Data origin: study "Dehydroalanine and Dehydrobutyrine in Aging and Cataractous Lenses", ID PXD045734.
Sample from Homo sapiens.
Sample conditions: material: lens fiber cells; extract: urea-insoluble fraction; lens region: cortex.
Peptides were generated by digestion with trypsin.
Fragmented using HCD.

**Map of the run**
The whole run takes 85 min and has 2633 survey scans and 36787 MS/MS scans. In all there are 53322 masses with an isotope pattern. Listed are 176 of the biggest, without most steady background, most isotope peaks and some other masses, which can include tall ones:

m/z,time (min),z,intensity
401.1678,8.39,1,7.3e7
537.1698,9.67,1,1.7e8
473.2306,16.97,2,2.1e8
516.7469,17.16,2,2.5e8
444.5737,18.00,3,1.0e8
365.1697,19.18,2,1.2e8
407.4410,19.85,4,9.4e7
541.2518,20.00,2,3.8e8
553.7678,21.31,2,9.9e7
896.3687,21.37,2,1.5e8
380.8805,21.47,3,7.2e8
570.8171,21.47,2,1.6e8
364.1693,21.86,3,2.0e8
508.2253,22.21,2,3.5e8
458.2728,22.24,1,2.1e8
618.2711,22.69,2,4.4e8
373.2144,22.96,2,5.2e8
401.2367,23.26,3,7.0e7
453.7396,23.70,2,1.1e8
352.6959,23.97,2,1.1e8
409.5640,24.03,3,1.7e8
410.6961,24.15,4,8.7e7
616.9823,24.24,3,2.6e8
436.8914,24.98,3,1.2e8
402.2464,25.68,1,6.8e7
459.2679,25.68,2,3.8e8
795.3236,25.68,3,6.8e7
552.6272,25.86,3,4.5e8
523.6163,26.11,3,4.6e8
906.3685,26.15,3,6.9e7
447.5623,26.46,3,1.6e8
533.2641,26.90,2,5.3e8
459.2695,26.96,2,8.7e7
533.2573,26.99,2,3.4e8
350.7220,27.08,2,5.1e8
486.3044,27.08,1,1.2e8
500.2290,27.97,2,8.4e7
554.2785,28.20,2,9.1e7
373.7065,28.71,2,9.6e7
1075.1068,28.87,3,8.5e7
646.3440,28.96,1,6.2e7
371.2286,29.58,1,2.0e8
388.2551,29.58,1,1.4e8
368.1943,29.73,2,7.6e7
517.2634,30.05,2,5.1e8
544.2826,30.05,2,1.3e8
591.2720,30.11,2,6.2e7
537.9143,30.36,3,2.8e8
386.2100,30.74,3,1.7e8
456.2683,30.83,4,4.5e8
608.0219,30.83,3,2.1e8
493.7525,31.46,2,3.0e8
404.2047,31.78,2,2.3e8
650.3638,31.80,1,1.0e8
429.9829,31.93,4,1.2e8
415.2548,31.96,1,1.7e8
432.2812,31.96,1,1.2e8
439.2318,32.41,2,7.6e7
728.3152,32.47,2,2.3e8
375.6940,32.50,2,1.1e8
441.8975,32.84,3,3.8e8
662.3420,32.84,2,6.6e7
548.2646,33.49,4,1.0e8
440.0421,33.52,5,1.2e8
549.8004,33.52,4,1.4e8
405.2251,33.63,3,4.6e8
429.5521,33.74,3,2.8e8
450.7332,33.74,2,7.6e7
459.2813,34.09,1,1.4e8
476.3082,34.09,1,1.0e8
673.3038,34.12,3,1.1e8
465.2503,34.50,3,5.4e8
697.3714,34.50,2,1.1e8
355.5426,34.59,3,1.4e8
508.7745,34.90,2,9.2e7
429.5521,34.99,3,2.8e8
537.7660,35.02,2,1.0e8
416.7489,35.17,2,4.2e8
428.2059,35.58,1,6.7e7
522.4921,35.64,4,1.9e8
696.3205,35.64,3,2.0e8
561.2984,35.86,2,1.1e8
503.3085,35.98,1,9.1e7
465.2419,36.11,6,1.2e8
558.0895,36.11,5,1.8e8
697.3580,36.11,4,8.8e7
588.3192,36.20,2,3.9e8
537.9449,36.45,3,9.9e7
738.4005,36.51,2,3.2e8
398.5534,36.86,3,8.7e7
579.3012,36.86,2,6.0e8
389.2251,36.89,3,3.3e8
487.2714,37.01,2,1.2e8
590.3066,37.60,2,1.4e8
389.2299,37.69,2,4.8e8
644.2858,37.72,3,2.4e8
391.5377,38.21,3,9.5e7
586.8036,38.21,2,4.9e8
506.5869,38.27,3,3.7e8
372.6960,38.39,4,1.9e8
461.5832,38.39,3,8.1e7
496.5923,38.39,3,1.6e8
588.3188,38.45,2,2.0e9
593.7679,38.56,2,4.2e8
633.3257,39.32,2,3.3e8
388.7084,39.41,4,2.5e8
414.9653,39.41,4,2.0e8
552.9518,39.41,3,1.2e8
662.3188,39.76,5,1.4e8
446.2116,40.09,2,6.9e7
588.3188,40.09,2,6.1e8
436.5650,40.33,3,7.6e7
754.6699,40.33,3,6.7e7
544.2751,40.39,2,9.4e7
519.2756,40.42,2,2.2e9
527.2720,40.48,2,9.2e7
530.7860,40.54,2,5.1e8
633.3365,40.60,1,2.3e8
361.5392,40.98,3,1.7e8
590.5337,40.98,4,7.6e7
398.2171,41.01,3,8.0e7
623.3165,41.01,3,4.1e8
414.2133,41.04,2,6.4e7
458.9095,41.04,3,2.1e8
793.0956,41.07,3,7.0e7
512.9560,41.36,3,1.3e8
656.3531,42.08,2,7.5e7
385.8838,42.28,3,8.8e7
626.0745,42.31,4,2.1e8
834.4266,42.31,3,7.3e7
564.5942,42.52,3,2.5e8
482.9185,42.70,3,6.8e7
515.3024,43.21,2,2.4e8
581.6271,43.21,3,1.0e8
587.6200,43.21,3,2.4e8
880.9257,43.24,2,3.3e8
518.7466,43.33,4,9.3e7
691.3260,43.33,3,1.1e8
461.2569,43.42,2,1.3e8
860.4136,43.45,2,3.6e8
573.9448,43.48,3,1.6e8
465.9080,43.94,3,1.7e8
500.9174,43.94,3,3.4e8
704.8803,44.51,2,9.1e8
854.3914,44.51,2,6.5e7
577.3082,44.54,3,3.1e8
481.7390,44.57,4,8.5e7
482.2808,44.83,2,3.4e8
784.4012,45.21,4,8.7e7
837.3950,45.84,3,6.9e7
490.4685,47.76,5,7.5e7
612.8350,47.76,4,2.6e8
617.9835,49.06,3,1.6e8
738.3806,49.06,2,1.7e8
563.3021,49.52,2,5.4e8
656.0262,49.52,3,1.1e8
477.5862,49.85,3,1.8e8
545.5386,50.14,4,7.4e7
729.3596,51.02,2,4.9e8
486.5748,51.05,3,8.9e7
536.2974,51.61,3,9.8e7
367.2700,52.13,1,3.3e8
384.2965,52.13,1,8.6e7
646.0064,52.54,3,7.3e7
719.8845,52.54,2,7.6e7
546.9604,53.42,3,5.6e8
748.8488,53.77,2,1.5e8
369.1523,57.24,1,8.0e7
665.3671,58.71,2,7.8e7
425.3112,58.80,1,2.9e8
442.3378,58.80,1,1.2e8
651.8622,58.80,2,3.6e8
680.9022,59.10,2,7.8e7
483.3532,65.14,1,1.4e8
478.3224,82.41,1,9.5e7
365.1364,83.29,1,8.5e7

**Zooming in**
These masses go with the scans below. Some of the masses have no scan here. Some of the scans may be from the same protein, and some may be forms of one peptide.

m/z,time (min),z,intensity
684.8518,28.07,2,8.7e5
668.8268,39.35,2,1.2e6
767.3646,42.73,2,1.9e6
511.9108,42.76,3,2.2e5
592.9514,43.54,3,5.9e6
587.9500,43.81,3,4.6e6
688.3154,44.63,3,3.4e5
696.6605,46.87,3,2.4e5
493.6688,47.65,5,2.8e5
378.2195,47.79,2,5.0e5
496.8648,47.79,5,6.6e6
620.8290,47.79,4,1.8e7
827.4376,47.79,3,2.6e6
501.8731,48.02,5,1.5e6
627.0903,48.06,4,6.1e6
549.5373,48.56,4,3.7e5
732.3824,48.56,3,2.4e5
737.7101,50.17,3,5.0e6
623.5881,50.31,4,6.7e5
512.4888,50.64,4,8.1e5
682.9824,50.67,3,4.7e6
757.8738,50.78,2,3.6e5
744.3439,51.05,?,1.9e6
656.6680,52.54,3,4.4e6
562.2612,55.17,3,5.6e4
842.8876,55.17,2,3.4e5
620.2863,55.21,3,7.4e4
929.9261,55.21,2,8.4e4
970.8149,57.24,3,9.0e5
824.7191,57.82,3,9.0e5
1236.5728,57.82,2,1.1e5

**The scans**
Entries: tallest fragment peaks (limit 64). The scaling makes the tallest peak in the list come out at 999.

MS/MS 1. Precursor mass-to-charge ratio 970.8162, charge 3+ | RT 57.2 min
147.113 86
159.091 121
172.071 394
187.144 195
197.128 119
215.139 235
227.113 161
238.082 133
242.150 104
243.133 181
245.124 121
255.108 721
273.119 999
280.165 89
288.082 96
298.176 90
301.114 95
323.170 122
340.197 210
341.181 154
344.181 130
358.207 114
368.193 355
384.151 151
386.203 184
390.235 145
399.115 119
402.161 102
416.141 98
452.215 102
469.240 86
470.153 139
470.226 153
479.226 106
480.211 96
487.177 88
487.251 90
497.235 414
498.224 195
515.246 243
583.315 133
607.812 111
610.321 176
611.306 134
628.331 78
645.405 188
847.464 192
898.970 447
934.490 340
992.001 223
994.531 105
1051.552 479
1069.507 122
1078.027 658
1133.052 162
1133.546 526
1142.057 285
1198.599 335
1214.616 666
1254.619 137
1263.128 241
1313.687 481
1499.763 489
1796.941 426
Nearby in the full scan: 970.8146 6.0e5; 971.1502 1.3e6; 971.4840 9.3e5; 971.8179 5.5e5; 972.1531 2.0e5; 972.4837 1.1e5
Hits:
1. GNTIEIQGDDAPSLWVYGFSDRVGSVK (almost certain, 99%)
Protein: Beta-crystallin B1 (CRYBB1, P53674)
Explained peaks:
147.113 y1
159.091 imm W
172.071 b2
187.144 internal TI-CO
197.128 internal TI-H2O
215.139 internal TI
242.150 internal IQ
243.133 internal IE
245.124 a3
255.108 b3-H2O
273.119 b3
280.165 internal PSL-H2O
288.082 internal GDD
298.176 internal PSL
301.114 internal QGD
344.181 internal TIE
358.207 a4
368.193 b4-H2O
386.203 b4
390.235 y4
416.141 internal QGDD
487.251 a5
497.235 b5-H2O
498.224 b5-NH3
515.246 b5
607.812 y11 2+
610.321 b6-H2O
611.306 b6-NH3
628.331 b6
645.405 y6
847.464 y8
898.970 y16 2+
934.490 y17 2+
992.001 y18 2+
994.531 y9
1051.552 y10
1069.507 y20-NH3 2+
1078.027 y20 2+
1133.052 y21-H2O 2+
1133.546 y21-NH3 2+
1142.057 y21 2+
1198.599 y22 2+
1214.616 y11
1263.128 y23 2+
1313.687 y12
1499.763 y13
1796.941 y16

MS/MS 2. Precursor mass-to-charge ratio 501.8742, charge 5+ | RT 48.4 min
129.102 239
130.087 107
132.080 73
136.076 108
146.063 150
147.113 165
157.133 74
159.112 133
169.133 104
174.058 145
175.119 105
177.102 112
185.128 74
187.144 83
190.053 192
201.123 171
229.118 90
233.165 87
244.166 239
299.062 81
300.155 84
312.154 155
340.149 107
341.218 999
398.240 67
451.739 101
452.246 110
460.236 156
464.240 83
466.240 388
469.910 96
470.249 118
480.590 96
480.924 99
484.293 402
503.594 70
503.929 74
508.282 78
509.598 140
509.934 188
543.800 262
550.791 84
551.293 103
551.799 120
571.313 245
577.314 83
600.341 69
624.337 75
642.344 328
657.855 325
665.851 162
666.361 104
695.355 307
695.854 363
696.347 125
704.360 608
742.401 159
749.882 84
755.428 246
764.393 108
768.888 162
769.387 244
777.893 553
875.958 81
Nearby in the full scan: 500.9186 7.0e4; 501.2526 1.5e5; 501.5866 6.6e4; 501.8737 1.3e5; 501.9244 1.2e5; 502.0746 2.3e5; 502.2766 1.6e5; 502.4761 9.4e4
Hits: unassigned

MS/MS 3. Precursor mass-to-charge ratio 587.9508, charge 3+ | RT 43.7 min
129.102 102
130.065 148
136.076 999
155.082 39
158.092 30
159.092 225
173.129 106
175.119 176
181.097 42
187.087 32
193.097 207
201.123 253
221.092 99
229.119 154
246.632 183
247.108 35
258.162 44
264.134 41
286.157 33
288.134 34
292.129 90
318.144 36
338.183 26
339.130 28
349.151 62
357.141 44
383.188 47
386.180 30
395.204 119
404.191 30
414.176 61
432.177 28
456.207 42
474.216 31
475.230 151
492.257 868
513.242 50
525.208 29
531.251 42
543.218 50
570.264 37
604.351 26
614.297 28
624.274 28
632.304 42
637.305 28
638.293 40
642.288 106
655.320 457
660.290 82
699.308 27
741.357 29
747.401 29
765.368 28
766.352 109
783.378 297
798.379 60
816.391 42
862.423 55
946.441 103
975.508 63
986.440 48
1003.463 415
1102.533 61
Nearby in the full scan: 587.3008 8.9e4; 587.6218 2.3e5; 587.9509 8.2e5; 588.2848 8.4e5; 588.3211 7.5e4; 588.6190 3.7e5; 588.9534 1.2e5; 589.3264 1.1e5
Hits:
1. (ac)-VSSGTWVGYQYPGYR (more likely than not, 80%)
2. none of these (less likely, 20%)
Protein: Beta-crystallin B1 (CRYBB1, P53674), if the peptide is right
Explained peaks:
136.076 imm Y
155.082 internal PG
158.092 y1-NH3
159.092 imm W
175.119 y1
193.097 internal GY-CO
201.123 a2
221.092 internal GY
229.119 b2
246.632 y4 2+
258.162 internal WV-CO
264.134 internal YQ-CO
286.157 internal WV
288.134 internal TW
292.129 internal YQ
318.144 internal YPG
338.183 y2
349.151 internal GYQ
395.204 y3
456.207 b5-H2O
474.216 b5
475.230 y4-NH3
492.257 y4
638.293 y5-NH3
642.288 b6-H2O
655.320 y5
741.357 b7-H2O
766.352 y6-NH3
783.378 y6
798.379 b8-H2O
816.391 b8
946.441 y7
986.440 y8-NH3
1003.463 y8
1102.533 y9

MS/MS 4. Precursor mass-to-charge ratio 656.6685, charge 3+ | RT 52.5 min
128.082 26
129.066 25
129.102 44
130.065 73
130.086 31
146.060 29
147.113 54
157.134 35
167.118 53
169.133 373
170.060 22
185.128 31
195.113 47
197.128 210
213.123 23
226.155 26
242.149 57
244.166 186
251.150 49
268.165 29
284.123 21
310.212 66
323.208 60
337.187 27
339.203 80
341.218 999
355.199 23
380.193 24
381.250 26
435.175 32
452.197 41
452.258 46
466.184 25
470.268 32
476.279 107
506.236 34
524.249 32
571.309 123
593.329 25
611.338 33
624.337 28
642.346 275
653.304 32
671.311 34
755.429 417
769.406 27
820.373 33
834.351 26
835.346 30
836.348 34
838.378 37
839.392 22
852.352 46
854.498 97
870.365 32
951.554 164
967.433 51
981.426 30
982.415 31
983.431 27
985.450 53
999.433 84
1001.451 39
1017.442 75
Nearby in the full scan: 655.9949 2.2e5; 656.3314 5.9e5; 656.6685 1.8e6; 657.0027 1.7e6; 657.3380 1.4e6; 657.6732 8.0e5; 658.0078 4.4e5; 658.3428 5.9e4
Hits:
1. QW(diox)HLEGSFPVLATEPPK (more likely than not, 65%)
2. none of these (less likely, 35%)
Protein: Beta-crystallin B1 (CRYBB1, P53674), if the peptide is right
Explained peaks:
129.102 y1-H2O
130.086 y1-NH3
147.113 y1
157.134 internal LA-CO
167.118 internal PP-CO
169.133 internal PV-CO
185.128 internal LA
195.113 internal PP
197.128 internal PV
226.155 y2-H2O
244.166 y2
251.150 internal HL
310.212 internal PVL
323.208 y3-H2O
341.218 y3
380.193 internal HLE
381.250 internal PVLA
466.184 b3-H2O
476.279 y9 2+
571.309 y5
593.329 y11 2+
611.338 internal PVLATE
624.337 y6-H2O
642.346 y6
755.429 y7
854.498 y8
951.554 y9
999.433 b8-H2O
1017.442 b8

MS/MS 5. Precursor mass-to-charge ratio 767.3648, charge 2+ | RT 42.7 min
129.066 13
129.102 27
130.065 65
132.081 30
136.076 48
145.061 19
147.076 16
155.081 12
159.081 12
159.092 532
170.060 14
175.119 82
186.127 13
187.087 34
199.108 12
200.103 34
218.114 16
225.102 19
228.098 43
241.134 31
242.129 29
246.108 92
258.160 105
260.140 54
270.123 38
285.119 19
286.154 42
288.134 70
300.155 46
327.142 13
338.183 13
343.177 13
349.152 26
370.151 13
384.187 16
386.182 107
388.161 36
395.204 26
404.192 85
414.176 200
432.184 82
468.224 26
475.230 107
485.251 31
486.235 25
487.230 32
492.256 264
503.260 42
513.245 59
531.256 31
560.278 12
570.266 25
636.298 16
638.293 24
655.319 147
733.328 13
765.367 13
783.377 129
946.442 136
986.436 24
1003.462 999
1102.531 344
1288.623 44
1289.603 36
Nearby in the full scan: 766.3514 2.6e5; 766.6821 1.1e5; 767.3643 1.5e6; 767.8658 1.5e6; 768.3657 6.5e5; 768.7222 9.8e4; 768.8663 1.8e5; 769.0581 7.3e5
Hits:
1. SGTWVGYQYPGYR (almost certain, 99%)
Protein: Beta-crystallin B1 (CRYBB1, P53674) (or a close relative)
Explained peaks:
136.076 imm Y
145.061 b2
155.081 internal PG
159.092 imm W
175.119 y1
218.114 a3
228.098 b3-H2O
246.108 b3
258.160 internal WV-CO
260.140 internal TW-CO
270.123 internal TW-H2O
286.154 internal WV
288.134 internal TW
338.183 y2
343.177 internal WVG
349.152 internal GYQ
395.204 y3
404.192 a4
414.176 b4-H2O
432.184 b4
475.230 y4-NH3
492.256 y4
503.260 a5
513.245 b5-H2O
531.256 b5
570.266 b6-H2O
636.298 y10-NH3 2+
638.293 y5-NH3
655.319 y5
733.328 b7-H2O
783.377 y6
946.442 y7
986.436 y8-NH3
1003.462 y8
1102.531 y9

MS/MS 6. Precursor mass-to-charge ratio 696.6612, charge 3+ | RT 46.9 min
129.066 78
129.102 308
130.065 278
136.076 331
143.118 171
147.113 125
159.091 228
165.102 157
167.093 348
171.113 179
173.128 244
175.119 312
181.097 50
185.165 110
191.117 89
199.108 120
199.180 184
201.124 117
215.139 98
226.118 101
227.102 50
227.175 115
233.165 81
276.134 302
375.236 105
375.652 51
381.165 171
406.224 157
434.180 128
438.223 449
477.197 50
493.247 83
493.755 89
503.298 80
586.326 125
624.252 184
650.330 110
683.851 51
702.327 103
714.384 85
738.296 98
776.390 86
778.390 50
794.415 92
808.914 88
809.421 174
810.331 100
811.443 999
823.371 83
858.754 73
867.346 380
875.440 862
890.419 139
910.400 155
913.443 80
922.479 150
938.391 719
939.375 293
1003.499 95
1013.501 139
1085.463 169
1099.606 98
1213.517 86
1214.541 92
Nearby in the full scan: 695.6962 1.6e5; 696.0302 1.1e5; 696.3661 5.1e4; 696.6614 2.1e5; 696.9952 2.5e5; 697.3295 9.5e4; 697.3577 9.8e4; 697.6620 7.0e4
Hits:
1. H(cam)WNEWGAFQPQM(ox)QSLR (about even, 45%)
2. (cam)-HWNEWGAFQPQM(ox)QSLR (less likely, 30%)
3. none of these (less likely, 25%)
Protein: Beta-crystallin B1 (CRYBB1, P53674), if the peptide is right
Explained peaks, assuming the first:
129.066 internal GA
159.091 imm W
167.093 a1
173.128 internal SL-CO
175.119 y1
201.124 internal SL
226.118 internal QP
276.134 internal FQ
375.236 y3
381.165 b2
406.224 y7-CH4SO 2+
434.180 b6 2+
438.223 y7 2+
477.197 b3-H2O
493.247 y8-H2O 2+
503.298 y4
624.252 b4
650.330 y5
778.390 y6
810.331 b5
811.443 y7-CH4SO
867.346 b6
875.440 y7
910.400 a7
938.391 b7
1003.499 y8
1085.463 b8
1213.517 b9

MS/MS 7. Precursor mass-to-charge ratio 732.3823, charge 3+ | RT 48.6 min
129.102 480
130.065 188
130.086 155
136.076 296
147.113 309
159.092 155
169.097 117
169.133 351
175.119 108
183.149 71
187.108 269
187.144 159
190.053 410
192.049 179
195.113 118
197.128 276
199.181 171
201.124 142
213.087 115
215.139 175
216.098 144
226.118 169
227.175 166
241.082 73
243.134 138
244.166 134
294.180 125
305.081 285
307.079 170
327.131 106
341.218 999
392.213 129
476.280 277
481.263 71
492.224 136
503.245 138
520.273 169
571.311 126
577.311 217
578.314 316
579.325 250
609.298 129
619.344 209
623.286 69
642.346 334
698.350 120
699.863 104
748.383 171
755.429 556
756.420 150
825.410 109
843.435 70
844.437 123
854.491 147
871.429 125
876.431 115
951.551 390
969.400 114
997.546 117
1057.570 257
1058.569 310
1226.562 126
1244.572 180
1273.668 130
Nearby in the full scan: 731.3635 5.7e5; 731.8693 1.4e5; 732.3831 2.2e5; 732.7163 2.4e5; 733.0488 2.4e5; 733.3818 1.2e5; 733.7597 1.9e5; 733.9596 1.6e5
Hits:
1. DKQW(ox)HLEGSFPVLATEPPK (less likely, 20%)
2. DKQWH(ox)LEGSFPVLATEPPK (less likely, 20%)
3. none of these (about even, 60%)
Protein: Beta-crystallin B1 (CRYBB1, P53674), if the peptide is right
Explained peaks, assuming the first:
129.102 y1-H2O
130.086 y1-NH3
147.113 y1
159.092 imm W
226.118 b2-H2O
244.166 y2
341.218 y3
476.280 y9 2+
571.311 y5
642.346 y6
755.429 y7
854.491 y8
951.551 y9
1226.562 b10-H2O
1244.572 b10

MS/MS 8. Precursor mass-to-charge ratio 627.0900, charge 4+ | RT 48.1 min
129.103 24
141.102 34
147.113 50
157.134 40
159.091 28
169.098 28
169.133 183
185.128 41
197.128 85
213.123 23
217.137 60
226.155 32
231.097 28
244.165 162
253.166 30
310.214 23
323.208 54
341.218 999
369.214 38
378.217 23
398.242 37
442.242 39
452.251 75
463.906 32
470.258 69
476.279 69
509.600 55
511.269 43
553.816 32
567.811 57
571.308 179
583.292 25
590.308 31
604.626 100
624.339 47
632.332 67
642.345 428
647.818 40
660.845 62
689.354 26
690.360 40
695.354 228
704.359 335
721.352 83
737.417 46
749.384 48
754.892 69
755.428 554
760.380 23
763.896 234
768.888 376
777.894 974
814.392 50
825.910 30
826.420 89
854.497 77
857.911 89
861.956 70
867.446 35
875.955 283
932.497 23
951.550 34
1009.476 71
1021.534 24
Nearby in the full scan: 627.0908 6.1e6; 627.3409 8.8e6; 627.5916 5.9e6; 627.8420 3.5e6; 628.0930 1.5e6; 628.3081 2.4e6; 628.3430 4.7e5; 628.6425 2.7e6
Hits:
1. LRD(cam)KQWHLEGSFPVLATEPPK (about even, 40%)
2. LRDK(cam)QWHLEGSFPVLATEPPK (less likely, 15%)
3. (cam)-LRDKQWHLEGSFPVLATEPPK (less likely, 10%)
4. none of these (less likely, 35%)
Protein: Beta-crystallin B1 (CRYBB1, P53674), if the peptide is right
Explained peaks, assuming the first:
129.103 y1-H2O
147.113 y1
157.134 internal LA-CO
159.091 imm W
169.133 internal PV-CO
185.128 internal LA
197.128 internal PV
226.155 y2-H2O
231.097 internal TE
244.165 y2
253.166 b2-NH3
310.214 internal PVL
323.208 y3-H2O
341.218 y3
369.214 y7-H2O 2+
378.217 y7 2+
442.242 b3
452.251 y4-H2O
470.258 y4
476.279 y9 2+
511.269 b7 2+
567.811 b8 2+
571.308 y5
624.339 y6-H2O
632.332 b9 2+
642.345 y6
660.845 b10 2+
695.354 b11-H2O 2+
704.359 b11 2+
737.417 y7-H2O
755.428 y7
768.888 b12-H2O 2+
777.894 b12 2+
826.420 b13 2+
854.497 y8
867.446 b6-NH3
875.955 b14 2+
932.497 b15 2+
951.550 y9
1021.534 b7

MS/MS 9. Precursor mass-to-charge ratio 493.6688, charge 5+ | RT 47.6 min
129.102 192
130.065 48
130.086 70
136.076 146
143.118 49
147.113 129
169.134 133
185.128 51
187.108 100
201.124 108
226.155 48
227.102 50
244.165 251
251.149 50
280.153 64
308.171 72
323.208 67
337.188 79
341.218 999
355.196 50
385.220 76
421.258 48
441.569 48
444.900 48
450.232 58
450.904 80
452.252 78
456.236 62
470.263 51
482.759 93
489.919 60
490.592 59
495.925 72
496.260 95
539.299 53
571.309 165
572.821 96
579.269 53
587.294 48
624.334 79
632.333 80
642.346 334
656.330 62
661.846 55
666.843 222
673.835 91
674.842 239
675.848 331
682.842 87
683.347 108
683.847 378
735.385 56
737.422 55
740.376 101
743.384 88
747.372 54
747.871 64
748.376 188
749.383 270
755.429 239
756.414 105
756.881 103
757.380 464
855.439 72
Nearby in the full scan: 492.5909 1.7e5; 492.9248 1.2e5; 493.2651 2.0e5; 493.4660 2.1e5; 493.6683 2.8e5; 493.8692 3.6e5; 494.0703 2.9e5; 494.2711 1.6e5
Hits:
1. LRDKQWHLEGSFP(ox)VLATEPPK (more likely than not, 70%)
2. none of these (less likely, 30%)
Protein: Beta-crystallin B1 (CRYBB1, P53674), if the peptide is right
Explained peaks:
129.102 y1-H2O
130.086 y1-NH3
147.113 y1
185.128 internal LA
226.155 y2-H2O
227.102 internal EP
244.165 y2
251.149 internal HL
323.208 y3-H2O
341.218 y3
385.220 b3
450.904 b11 3+
452.252 y4-H2O
470.263 y4
482.759 b7 2+
539.299 b8 2+
571.309 y5
632.333 b10 2+
642.346 y6
666.843 b11-H2O 2+
675.848 b11 2+
737.422 y7-H2O
740.376 b12-H2O 2+
749.383 b12 2+
755.429 y7
855.439 b14 2+

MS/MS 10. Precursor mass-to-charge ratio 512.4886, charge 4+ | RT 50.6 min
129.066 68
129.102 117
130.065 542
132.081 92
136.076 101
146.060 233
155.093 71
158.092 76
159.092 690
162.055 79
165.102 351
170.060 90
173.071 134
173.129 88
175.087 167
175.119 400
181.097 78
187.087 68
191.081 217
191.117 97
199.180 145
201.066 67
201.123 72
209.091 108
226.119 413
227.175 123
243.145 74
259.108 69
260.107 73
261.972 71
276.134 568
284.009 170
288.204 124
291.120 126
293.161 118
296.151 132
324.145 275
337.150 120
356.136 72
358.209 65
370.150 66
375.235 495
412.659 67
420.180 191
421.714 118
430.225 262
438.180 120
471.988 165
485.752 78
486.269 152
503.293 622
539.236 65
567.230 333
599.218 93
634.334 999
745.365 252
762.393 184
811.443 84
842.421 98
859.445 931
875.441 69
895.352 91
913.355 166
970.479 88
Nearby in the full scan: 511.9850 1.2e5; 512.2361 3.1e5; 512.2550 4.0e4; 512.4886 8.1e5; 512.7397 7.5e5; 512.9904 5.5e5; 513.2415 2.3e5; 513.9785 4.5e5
Hits:
1. HWNEW(diox)GAFQPQMQSLR (highly likely, 85%)
2. none of these (less likely, 15%)
Protein: Beta-crystallin B1 (CRYBB1, P53674)
Explained peaks:
129.066 internal GA
158.092 y1-NH3
159.092 imm W
173.129 internal SL-CO
175.119 y1
201.123 internal SL
226.119 internal QP
243.145 y4-H2O 2+
260.107 internal QM
276.134 internal FQ
288.204 y2
296.151 a2
324.145 b2
358.209 y3-NH3
375.235 y3
412.659 b6-H2O 2+
420.180 b3-H2O
421.714 y7-NH3 2+
430.225 y7 2+
486.269 y4-NH3
503.293 y4
539.236 a4
567.230 b4
634.334 y5
745.365 y6-NH3
762.393 y6
842.421 y7-NH3
859.445 y7
895.352 b7-H2O
913.355 b7
970.479 y8-NH3

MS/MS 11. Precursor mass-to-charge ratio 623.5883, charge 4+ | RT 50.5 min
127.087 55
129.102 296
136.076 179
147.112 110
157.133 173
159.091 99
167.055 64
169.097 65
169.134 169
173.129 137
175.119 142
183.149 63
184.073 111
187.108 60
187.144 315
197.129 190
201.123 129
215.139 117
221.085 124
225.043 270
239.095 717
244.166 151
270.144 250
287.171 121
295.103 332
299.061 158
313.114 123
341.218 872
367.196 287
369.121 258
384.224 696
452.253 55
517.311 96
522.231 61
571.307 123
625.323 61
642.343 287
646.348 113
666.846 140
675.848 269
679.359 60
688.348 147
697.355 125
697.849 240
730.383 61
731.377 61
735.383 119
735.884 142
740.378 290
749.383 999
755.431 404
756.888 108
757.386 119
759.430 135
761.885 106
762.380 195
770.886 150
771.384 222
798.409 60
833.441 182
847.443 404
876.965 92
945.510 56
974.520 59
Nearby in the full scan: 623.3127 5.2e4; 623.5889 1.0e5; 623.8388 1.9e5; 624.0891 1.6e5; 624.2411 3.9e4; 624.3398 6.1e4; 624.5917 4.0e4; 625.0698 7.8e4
Hits:
1. LRDK(carb)QWHLEGSFPVLATEPPK (less likely, 20%)
2. (carb)-LRDKQWHLEGSFPVLATEPPK (less likely, 5%)
3. none of these (more likely than not, 75%)
Protein: Beta-crystallin B1 (CRYBB1, P53674), if the peptide is right
Explained peaks, assuming the first:
127.087 b2-NH3 2+
129.102 y1-H2O
147.112 y1
159.091 imm W
244.166 y2
341.218 y3
452.253 y4-H2O
571.307 y5
625.323 b9 2+
642.343 y6
688.348 b11-H2O 2+
697.355 b11 2+
755.431 y7
761.885 b12-H2O 2+
762.380 b12-NH3 2+
770.886 b12 2+
771.384 b12 2+ 13C

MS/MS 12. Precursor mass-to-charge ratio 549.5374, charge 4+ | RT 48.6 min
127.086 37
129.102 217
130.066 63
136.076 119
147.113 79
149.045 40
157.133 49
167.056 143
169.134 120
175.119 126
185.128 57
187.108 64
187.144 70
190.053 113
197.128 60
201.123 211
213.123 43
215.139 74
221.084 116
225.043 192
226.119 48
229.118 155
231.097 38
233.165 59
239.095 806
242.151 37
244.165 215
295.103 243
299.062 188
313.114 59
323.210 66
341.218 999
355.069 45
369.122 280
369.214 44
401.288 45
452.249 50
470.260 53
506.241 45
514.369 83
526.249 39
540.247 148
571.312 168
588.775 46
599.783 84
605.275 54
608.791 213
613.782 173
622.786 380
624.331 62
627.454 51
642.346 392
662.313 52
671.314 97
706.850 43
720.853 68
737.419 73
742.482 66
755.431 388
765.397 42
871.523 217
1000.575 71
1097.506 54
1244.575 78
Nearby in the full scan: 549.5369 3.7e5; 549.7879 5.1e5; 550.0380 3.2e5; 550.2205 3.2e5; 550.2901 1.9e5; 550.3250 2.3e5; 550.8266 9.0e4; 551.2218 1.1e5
Hits:
1. DKQW(ox)HLEGSFPVLATEPPK (less likely, 35%)
2. DKQWH(ox)LEGSFPVLATEPPK (less likely, 35%)
3. none of these (less likely, 30%)
Protein: Beta-crystallin B1 (CRYBB1, P53674), if the peptide is right
Explained peaks, assuming the first:
129.102 y1-H2O
147.113 y1
157.133 internal LA-CO
169.134 internal PV-CO
185.128 internal LA
197.128 internal PV
226.119 b2-H2O
231.097 internal TE
244.165 y2
323.210 y3-H2O
341.218 y3
369.214 y7-H2O 2+
452.249 y4-H2O
470.260 y4
540.247 b9-H2O 2+
571.312 y5
613.782 b10-H2O 2+
622.786 b10 2+
624.331 y6-H2O
642.346 y6
662.313 b11-H2O 2+
671.314 b11 2+
720.853 b12 2+
737.419 y7-H2O
755.431 y7
1097.506 b9
1244.575 b10

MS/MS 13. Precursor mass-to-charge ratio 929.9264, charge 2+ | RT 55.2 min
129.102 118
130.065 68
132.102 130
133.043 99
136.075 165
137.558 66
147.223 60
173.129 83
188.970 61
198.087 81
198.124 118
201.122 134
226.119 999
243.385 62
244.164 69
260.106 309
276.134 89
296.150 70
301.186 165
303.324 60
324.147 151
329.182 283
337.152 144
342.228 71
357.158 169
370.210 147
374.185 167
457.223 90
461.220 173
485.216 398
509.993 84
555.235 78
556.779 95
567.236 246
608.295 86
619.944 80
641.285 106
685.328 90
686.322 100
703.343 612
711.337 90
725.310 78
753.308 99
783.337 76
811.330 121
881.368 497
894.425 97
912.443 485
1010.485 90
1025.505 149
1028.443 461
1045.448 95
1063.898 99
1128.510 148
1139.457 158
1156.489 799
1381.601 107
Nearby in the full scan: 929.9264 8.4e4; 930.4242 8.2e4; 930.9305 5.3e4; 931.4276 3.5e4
Hits:
1. HWNEWGAFQPQMQSL (almost certain, 99%)
Protein: Beta-crystallin B1 (CRYBB1, P53674)
Explained peaks:
132.102 y1
201.122 y2-H2O
276.134 internal GAF
296.150 a2
324.147 b2
329.182 y3-H2O
357.158 internal PQM
485.216 internal QPQM
567.236 b4
685.328 y6-H2O
686.322 y6-NH3
703.343 y6
725.310 a5
753.308 b5
881.368 b7
1028.443 b8
1139.457 b9-NH3
1156.489 b9
1381.601 b11

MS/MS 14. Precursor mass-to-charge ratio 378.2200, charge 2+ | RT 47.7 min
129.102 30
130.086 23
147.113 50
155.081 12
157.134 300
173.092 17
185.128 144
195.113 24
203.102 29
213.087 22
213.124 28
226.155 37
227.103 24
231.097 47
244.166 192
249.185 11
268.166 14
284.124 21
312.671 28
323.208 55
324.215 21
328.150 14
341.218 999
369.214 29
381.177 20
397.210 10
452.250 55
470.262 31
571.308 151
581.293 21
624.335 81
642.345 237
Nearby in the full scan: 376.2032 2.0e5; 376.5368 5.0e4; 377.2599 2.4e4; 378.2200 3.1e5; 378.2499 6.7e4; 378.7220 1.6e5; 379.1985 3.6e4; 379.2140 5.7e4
Hits:
1. LATEPPK (almost certain, 99%)
Protein: Beta-crystallin B1 (CRYBB1, P53674)
Explained peaks:
129.102 y1-H2O
130.086 y1-NH3
147.113 y1
155.081 internal AT-H2O
157.134 a2
173.092 internal AT
185.128 b2
195.113 internal PP
203.102 internal TE-CO
213.087 internal TE-H2O
226.155 y2-H2O
227.103 internal EP
231.097 internal TE
244.166 y2
268.166 b3-H2O
312.671 y6-H2O 2+
323.208 y3-H2O
328.150 internal TEP
341.218 y3
369.214 precursor-H2O 2+
397.210 b4-H2O
452.250 y4-H2O
470.262 y4
571.308 y5
624.335 y6-H2O
642.345 y6

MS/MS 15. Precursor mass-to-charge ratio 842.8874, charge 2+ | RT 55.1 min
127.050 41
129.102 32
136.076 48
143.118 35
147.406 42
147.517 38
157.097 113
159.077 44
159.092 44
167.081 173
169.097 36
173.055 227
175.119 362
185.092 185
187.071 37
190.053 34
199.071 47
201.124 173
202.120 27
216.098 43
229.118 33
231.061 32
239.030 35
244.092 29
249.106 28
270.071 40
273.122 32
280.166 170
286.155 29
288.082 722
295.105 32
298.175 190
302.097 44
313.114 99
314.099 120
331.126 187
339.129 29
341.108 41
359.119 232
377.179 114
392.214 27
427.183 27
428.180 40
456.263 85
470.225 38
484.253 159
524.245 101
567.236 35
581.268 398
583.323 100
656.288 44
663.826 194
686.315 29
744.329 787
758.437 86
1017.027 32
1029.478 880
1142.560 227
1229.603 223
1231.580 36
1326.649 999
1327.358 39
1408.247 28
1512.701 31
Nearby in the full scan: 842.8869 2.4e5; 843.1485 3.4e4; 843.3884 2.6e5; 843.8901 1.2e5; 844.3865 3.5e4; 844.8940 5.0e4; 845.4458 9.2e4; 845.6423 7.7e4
Hits:
1. GDDAPSLWVYGFSDR (almost certain, 99%)
Protein: Beta-crystallin B1 (CRYBB1, P53674)
Explained peaks:
136.076 imm Y
157.097 internal PS-CO
159.077 internal DA-CO
159.092 imm W
167.081 internal PS-H2O
169.097 internal AP
173.055 b2
175.119 y1
185.092 internal PS
187.071 internal DA
201.124 internal SL
231.061 internal DD
270.071 b3-H2O
273.122 y2-NH3
280.166 internal PSL-H2O
286.155 internal WV
288.082 b3
298.175 internal PSL
302.097 internal DDA
331.126 a4
341.108 b4-H2O
359.119 b4
377.179 y3
484.253 internal PSLW
524.245 y4
581.268 y5
583.323 internal PSLWV
656.288 b7
663.826 y11 2+
744.329 y6
1029.478 y8
1142.560 y9
1229.603 y10
1326.649 y11
1512.701 y13

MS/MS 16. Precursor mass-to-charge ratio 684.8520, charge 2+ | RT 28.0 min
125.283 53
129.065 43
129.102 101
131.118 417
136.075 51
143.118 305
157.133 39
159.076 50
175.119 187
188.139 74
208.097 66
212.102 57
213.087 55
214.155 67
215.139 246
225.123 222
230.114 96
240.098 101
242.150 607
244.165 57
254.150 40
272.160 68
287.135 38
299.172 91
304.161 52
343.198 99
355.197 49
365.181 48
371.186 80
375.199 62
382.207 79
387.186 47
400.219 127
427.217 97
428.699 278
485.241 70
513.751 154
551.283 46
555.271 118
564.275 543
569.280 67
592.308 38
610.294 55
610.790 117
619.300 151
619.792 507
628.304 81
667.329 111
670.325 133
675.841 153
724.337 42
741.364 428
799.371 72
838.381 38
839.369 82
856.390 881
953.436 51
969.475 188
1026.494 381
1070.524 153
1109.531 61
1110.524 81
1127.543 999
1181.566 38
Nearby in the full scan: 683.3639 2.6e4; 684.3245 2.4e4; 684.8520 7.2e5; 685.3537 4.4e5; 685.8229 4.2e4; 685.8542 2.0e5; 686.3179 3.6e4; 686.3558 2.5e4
Hits: no confident match

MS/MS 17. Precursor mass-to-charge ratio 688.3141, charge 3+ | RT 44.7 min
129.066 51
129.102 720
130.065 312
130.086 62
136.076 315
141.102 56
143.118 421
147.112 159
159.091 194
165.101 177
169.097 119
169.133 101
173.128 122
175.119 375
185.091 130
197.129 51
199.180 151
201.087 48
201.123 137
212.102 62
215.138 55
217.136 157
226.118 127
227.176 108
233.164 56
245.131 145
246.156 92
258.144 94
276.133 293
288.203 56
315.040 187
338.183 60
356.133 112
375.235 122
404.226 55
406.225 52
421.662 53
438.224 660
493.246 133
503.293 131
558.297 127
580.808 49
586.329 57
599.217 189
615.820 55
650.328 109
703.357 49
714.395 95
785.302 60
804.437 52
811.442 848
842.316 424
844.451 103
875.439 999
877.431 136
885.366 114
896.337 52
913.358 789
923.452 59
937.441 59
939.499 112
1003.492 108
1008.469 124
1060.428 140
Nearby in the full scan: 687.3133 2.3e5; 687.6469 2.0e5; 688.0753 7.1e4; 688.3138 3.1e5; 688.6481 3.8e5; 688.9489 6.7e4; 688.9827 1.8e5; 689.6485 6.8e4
Against scan 10, this peptide measures about 16.00 Da heavier. Shared peaks include scan 10's b7, y1, y2, y3 and y4. Moved by the same mass, divided by the ion's charge: scan 10's y5 to 650.328, y7 to 875.439, y7 2+ to 438.224.
Hits:
1. HW(diox)NEWGAFQPQM(ox)QSLR (highly likely, 85%)
2. none of these (less likely, 15%)
Protein: Beta-crystallin B1 (CRYBB1, P53674)
Explained peaks:
129.066 internal GA
159.091 imm W
173.128 internal SL-CO
175.119 y1
201.123 internal SL
226.118 internal QP
276.133 internal FQ
288.203 y2
356.133 b2
375.235 y3
406.225 y7-CH4SO 2+
421.662 b6 2+
438.224 y7 2+
493.246 y8-H2O 2+
503.293 y4
586.329 y5-CH4SO
599.217 b4
650.328 y5
785.302 b5
811.442 y7-CH4SO
842.316 b6
875.439 y7
885.366 a7
896.337 b7-NH3
913.358 b7
939.499 y8-CH4SO
1003.492 y8
1060.428 b8

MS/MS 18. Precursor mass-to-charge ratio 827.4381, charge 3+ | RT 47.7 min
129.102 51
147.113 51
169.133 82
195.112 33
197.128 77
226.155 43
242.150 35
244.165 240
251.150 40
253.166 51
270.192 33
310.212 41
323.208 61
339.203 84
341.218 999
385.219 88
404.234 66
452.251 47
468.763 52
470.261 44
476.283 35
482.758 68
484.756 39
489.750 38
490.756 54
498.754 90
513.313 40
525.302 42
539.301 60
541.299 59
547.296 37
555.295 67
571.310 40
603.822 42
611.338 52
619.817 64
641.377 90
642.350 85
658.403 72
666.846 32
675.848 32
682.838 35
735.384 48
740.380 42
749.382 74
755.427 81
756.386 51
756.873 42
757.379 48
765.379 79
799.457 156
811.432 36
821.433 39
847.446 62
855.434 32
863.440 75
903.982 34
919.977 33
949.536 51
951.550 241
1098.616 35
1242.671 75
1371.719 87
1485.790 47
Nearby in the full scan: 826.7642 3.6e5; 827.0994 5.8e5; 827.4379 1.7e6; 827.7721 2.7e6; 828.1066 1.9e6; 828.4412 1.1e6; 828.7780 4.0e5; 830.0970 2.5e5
Against scan 14, the neutral mass is about 1724.87 Da heavier. The two peak together, so the shorter may have broken off the longer in the ion source. Shared peaks include scan 14's y1, y2, y3, y4, y5 and y6.
Hits:
1. LRDKQW(diox)HLEGSFPVLATEPPK (highly likely, 90%)
Protein: Beta-crystallin B1 (CRYBB1, P53674)
Explained peaks:
129.102 y1-H2O
147.113 y1
169.133 internal PV-CO
195.112 internal PP
197.128 internal PV
226.155 y2-H2O
244.165 y2
251.150 internal HL
253.166 b2-NH3
270.192 b2
310.212 internal PVL
323.208 y3-H2O
341.218 y3
385.219 b3
452.251 y4-H2O
470.261 y4
476.283 y9 2+
489.750 b7-H2O 2+
498.754 b7 2+
513.313 b4
541.299 y10-NH3 2+
555.295 b8 2+
571.310 y5
611.338 internal PVLATE
619.817 b9 2+
641.377 b5
642.350 y6
682.838 b11-H2O 2+
755.427 y7
756.873 b12-NH3 2+
757.379 b12-NH3 2+ 13C
765.379 b12 2+
811.432 y15 2+
821.433 precursor-H2O 3+
863.440 b14 2+
919.977 b15 2+
951.550 y9
1098.616 y10
1242.671 y12
1371.719 y13

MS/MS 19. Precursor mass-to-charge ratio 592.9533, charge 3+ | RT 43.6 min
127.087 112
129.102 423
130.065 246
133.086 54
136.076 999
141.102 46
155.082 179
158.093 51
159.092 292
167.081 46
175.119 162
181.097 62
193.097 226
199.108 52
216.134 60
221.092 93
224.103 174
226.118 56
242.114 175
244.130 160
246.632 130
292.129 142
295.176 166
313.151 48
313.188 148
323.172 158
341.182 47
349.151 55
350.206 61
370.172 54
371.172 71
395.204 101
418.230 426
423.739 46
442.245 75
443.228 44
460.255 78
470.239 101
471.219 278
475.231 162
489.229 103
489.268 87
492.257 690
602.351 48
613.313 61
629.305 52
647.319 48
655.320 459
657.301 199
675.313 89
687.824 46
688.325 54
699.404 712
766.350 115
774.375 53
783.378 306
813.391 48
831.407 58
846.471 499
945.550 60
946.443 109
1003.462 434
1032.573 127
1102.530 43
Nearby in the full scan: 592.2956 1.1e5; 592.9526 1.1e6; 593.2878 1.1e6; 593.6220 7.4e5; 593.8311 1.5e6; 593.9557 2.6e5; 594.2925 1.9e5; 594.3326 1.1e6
Compared with scan 5, this peptide measures about 243.12 Da heavier. Shared peaks include scan 5's y1, y3, y4, y5, y6, y7, y8 and y9. Shifted by that mass: scan 5's b3 to 489.229 (b5 here), b4 to 675.313 (b6 here), b5 to 774.375 (b7 here).
Hits:
1. (cam)-VSSGTWVGYQYPGYR (more likely than not, 65%)
2. none of these (less likely, 35%)
Protein: Beta-crystallin B1 (CRYBB1, P53674), if the peptide is right
Explained peaks:
127.087 internal PG-CO
129.102 a1
136.076 imm Y
155.082 internal PG
158.093 y1-NH3
159.092 imm W
175.119 y1
193.097 internal GY-CO
216.134 a2
221.092 internal GY
226.118 b2-H2O
244.130 b2
246.632 y4 2+
292.129 internal YQ
313.151 b3-H2O
349.151 internal GYQ
370.172 b4-H2O
395.204 y3
471.219 b5-H2O
475.231 y4-NH3
489.229 b5
492.257 y4
647.319 a6
655.320 y5
657.301 b6-H2O
675.313 b6
766.350 y6-NH3
774.375 b7
783.378 y6
813.391 b8-H2O
831.407 b8
946.443 y7
1003.462 y8
1102.530 y9

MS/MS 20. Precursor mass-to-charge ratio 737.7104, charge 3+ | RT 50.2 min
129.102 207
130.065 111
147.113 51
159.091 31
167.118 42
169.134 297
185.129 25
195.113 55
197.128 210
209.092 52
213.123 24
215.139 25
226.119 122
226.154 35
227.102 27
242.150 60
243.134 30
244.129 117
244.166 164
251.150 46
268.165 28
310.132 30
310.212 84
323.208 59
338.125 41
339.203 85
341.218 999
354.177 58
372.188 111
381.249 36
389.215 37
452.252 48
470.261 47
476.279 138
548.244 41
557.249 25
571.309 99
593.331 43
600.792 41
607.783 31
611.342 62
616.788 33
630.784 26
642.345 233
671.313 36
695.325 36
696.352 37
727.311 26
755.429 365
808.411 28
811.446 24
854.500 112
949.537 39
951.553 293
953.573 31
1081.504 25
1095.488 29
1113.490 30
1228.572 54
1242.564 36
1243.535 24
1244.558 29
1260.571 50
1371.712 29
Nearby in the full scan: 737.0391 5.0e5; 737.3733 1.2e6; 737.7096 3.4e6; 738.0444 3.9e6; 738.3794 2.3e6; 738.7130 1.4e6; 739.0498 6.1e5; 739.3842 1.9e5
Relative to scan 18, the neutral mass is about 269.18 Da lighter. Shared peaks include scan 18's y3, y4, y5, y6, y7, y9, y9 2+ and y13. Shifted by that mass, divided by the ion's charge: scan 18's b4 to 244.129 (b2 here), b5 to 372.188 (b3 here), b12 2+ to 630.784 (b10 2+ here).
Hits:
1. DKQW(diox)HLEGSFPVLATEPPK (more likely than not, 80%)
2. none of these (less likely, 20%)
Protein: Beta-crystallin B1 (CRYBB1, P53674), if the peptide is right
Explained peaks:
129.102 y1-H2O
147.113 y1
159.091 imm W
167.118 internal PP-CO
169.134 internal PV-CO
185.129 internal LA
195.113 internal PP
197.128 internal PV
215.139 internal LE-CO
226.119 b2-H2O
226.154 y2-H2O
227.102 b2-NH3
243.134 internal LE
244.129 b2
244.166 y2
251.150 internal HL
310.212 internal PVL
323.208 y3-H2O
341.218 y3
354.177 b3-H2O
372.188 b3
381.249 internal PVLA
452.252 y4-H2O
470.261 y4
476.279 y9 2+
548.244 b9-H2O 2+
557.249 b9 2+
571.309 y5
593.331 y11 2+
611.342 internal PVLATE
630.784 b10 2+
642.345 y6
727.311 b5
755.429 y7
854.500 y8
951.553 y9
1095.488 b9-H2O
1113.490 b9
1242.564 b10-H2O
1243.535 b10-NH3
1260.571 b10
1371.712 y13

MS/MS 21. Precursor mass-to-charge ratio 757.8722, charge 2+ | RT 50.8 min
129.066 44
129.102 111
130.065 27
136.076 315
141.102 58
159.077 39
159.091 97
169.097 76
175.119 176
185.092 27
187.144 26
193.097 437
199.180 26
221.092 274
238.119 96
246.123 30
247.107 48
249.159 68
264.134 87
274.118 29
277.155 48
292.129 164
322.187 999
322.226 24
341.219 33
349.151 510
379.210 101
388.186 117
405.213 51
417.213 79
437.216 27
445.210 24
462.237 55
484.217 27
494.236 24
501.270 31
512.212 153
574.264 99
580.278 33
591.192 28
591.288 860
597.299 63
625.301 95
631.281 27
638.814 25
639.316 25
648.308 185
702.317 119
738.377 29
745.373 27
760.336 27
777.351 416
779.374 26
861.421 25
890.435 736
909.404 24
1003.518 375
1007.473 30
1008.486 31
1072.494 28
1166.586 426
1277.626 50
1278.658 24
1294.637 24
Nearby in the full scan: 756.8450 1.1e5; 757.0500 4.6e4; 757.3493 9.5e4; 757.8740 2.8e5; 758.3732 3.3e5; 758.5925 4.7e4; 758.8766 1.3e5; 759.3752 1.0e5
Hits:
1. GYQYLLE(cam)PGDFR (more likely than not, 75%)
2. none of these (less likely, 25%)
Protein: Beta-crystallin B1 (CRYBB1, P53674), if the peptide is right
Explained peaks:
136.076 imm Y
175.119 y1
193.097 a2
221.092 b2
249.159 internal YL-CO
264.134 internal YQ-CO
277.155 internal YL
292.129 internal YQ
322.187 y2
349.151 b3
405.213 internal QYL
437.216 y3
484.217 a4
494.236 y4
512.212 b4
574.264 y5-NH3
591.288 y5
597.299 a5
625.301 b5
638.814 y10-H2O 2+
639.316 y10-NH3 2+
738.377 b6
760.336 y6-NH3
777.351 y6
890.435 y7
1003.518 y8
1166.586 y9
1277.626 y10-NH3
1294.637 y10

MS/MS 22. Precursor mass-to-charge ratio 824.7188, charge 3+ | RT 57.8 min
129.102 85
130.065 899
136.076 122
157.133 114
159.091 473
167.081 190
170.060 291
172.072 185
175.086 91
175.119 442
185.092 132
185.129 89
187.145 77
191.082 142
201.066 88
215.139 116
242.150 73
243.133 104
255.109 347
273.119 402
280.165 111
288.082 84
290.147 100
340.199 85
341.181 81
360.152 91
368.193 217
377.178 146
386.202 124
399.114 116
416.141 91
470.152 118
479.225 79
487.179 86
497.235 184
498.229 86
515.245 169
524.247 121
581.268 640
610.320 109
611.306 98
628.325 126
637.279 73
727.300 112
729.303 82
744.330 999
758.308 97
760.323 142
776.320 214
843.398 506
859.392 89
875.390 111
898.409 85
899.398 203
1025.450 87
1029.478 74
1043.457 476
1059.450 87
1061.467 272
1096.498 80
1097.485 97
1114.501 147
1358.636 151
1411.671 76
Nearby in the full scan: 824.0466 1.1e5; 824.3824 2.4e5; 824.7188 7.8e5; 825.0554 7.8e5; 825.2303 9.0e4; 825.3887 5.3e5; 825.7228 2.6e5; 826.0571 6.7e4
Against scan 1, the neutral mass is about 438.29 Da lighter. The peaks in common include scan 1's b2, b3, b4, b5 and b6. Shifted by that mass: scan 1's y13 to 1061.467 (y8 here), y16 to 1358.636 (y11 here).
Hits:
1. GNTIEIQGDDAPSLW(diox)VYGFSDR (highly likely, 90%)
Protein: Beta-crystallin B1 (CRYBB1, P53674)
Explained peaks:
136.076 imm Y
159.091 imm W
167.081 internal PS-H2O
172.072 b2
175.119 y1
185.092 internal PS
187.145 internal TI-CO
215.139 internal TI
242.150 internal IQ
243.133 internal IE
255.109 b3-H2O
273.119 b3
288.082 internal GDD
290.147 y2
360.152 y3-NH3
368.193 b4-H2O
377.178 y3
386.202 b4
416.141 internal QGDD
497.235 b5-H2O
515.245 b5
524.247 y4
581.268 y5
610.320 b6-H2O
611.306 b6-NH3
628.325 b6
727.300 y6-NH3
744.330 y6
843.398 y7
1025.450 b10-H2O
1043.457 b10
1061.467 y8
1096.498 b11-H2O
1114.501 b11
1358.636 y11
1411.671 b14

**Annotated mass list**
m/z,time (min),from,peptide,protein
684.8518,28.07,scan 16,unlabelled,-
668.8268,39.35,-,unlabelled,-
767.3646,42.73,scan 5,SGTWVGYQYPGYR,CRYBB1 (or a close relative)
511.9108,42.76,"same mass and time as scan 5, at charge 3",SGTWVGYQYPGYR,CRYBB1 (or a close relative)
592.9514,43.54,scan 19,(cam)-VSSGTWVGYQYPGYR (uncertain),"CRYBB1, if the peptide is right"
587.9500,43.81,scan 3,(ac)-VSSGTWVGYQYPGYR (uncertain),"CRYBB1, if the peptide is right"
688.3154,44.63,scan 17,HW(diox)NEWGAFQPQM(ox)QSLR,CRYBB1
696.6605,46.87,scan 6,H(cam)WNEWGAFQPQM(ox)QSLR (only a guess),"CRYBB1, if the peptide is right"
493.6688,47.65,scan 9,LRDKQWHLEGSFP(ox)VLATEPPK (uncertain),"CRYBB1, if the peptide is right"
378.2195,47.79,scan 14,LATEPPK,CRYBB1
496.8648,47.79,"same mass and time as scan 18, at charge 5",LRDKQW(diox)HLEGSFPVLATEPPK,CRYBB1
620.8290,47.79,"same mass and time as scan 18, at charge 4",LRDKQW(diox)HLEGSFPVLATEPPK,CRYBB1
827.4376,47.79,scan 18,LRDKQW(diox)HLEGSFPVLATEPPK,CRYBB1
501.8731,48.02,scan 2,unlabelled,-
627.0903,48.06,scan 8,LRD(cam)KQWHLEGSFPVLATEPPK (only a guess),"CRYBB1, if the peptide is right"
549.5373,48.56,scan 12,DKQW(ox)HLEGSFPVLATEPPK (only a guess),"CRYBB1, if the peptide is right"
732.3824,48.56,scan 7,DKQW(ox)HLEGSFPVLATEPPK (only a guess),"CRYBB1, if the peptide is right"
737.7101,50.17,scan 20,DKQW(diox)HLEGSFPVLATEPPK (uncertain),"CRYBB1, if the peptide is right"
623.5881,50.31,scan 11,LRDK(carb)QWHLEGSFPVLATEPPK (only a guess),"CRYBB1, if the peptide is right"
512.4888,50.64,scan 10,HWNEW(diox)GAFQPQMQSLR,CRYBB1
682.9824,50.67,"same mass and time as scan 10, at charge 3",HWNEW(diox)GAFQPQMQSLR,CRYBB1
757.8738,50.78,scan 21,GYQYLLE(cam)PGDFR (uncertain),"CRYBB1, if the peptide is right"
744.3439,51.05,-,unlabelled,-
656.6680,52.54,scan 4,QW(diox)HLEGSFPVLATEPPK (uncertain),"CRYBB1, if the peptide is right"
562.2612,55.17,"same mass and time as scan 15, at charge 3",GDDAPSLWVYGFSDR,CRYBB1
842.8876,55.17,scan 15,GDDAPSLWVYGFSDR,CRYBB1
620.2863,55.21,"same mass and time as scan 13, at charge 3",HWNEWGAFQPQMQSL,CRYBB1
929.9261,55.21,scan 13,HWNEWGAFQPQMQSL,CRYBB1
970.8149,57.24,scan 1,GNTIEIQGDDAPSLWVYGFSDRVGSVK,CRYBB1
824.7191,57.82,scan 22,GNTIEIQGDDAPSLW(diox)VYGFSDR,CRYBB1
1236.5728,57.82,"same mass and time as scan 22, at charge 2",GNTIEIQGDDAPSLW(diox)VYGFSDR,CRYBB1

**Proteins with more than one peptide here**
- Scans 1, 5, 10, 13, 14, 15, 17, 18 and 22: 8 peptides of Beta-crystallin B1 (CRYBB1, P53674). These scans cover residues 161-187, 190-202, 215-230 and 232-252 of its 252 residues. 1 of the peptides could also come from a close relative. Scans 3, 4, 6, 7, 8, 9, 11, 12, 19, 20 and 21 may belong here too.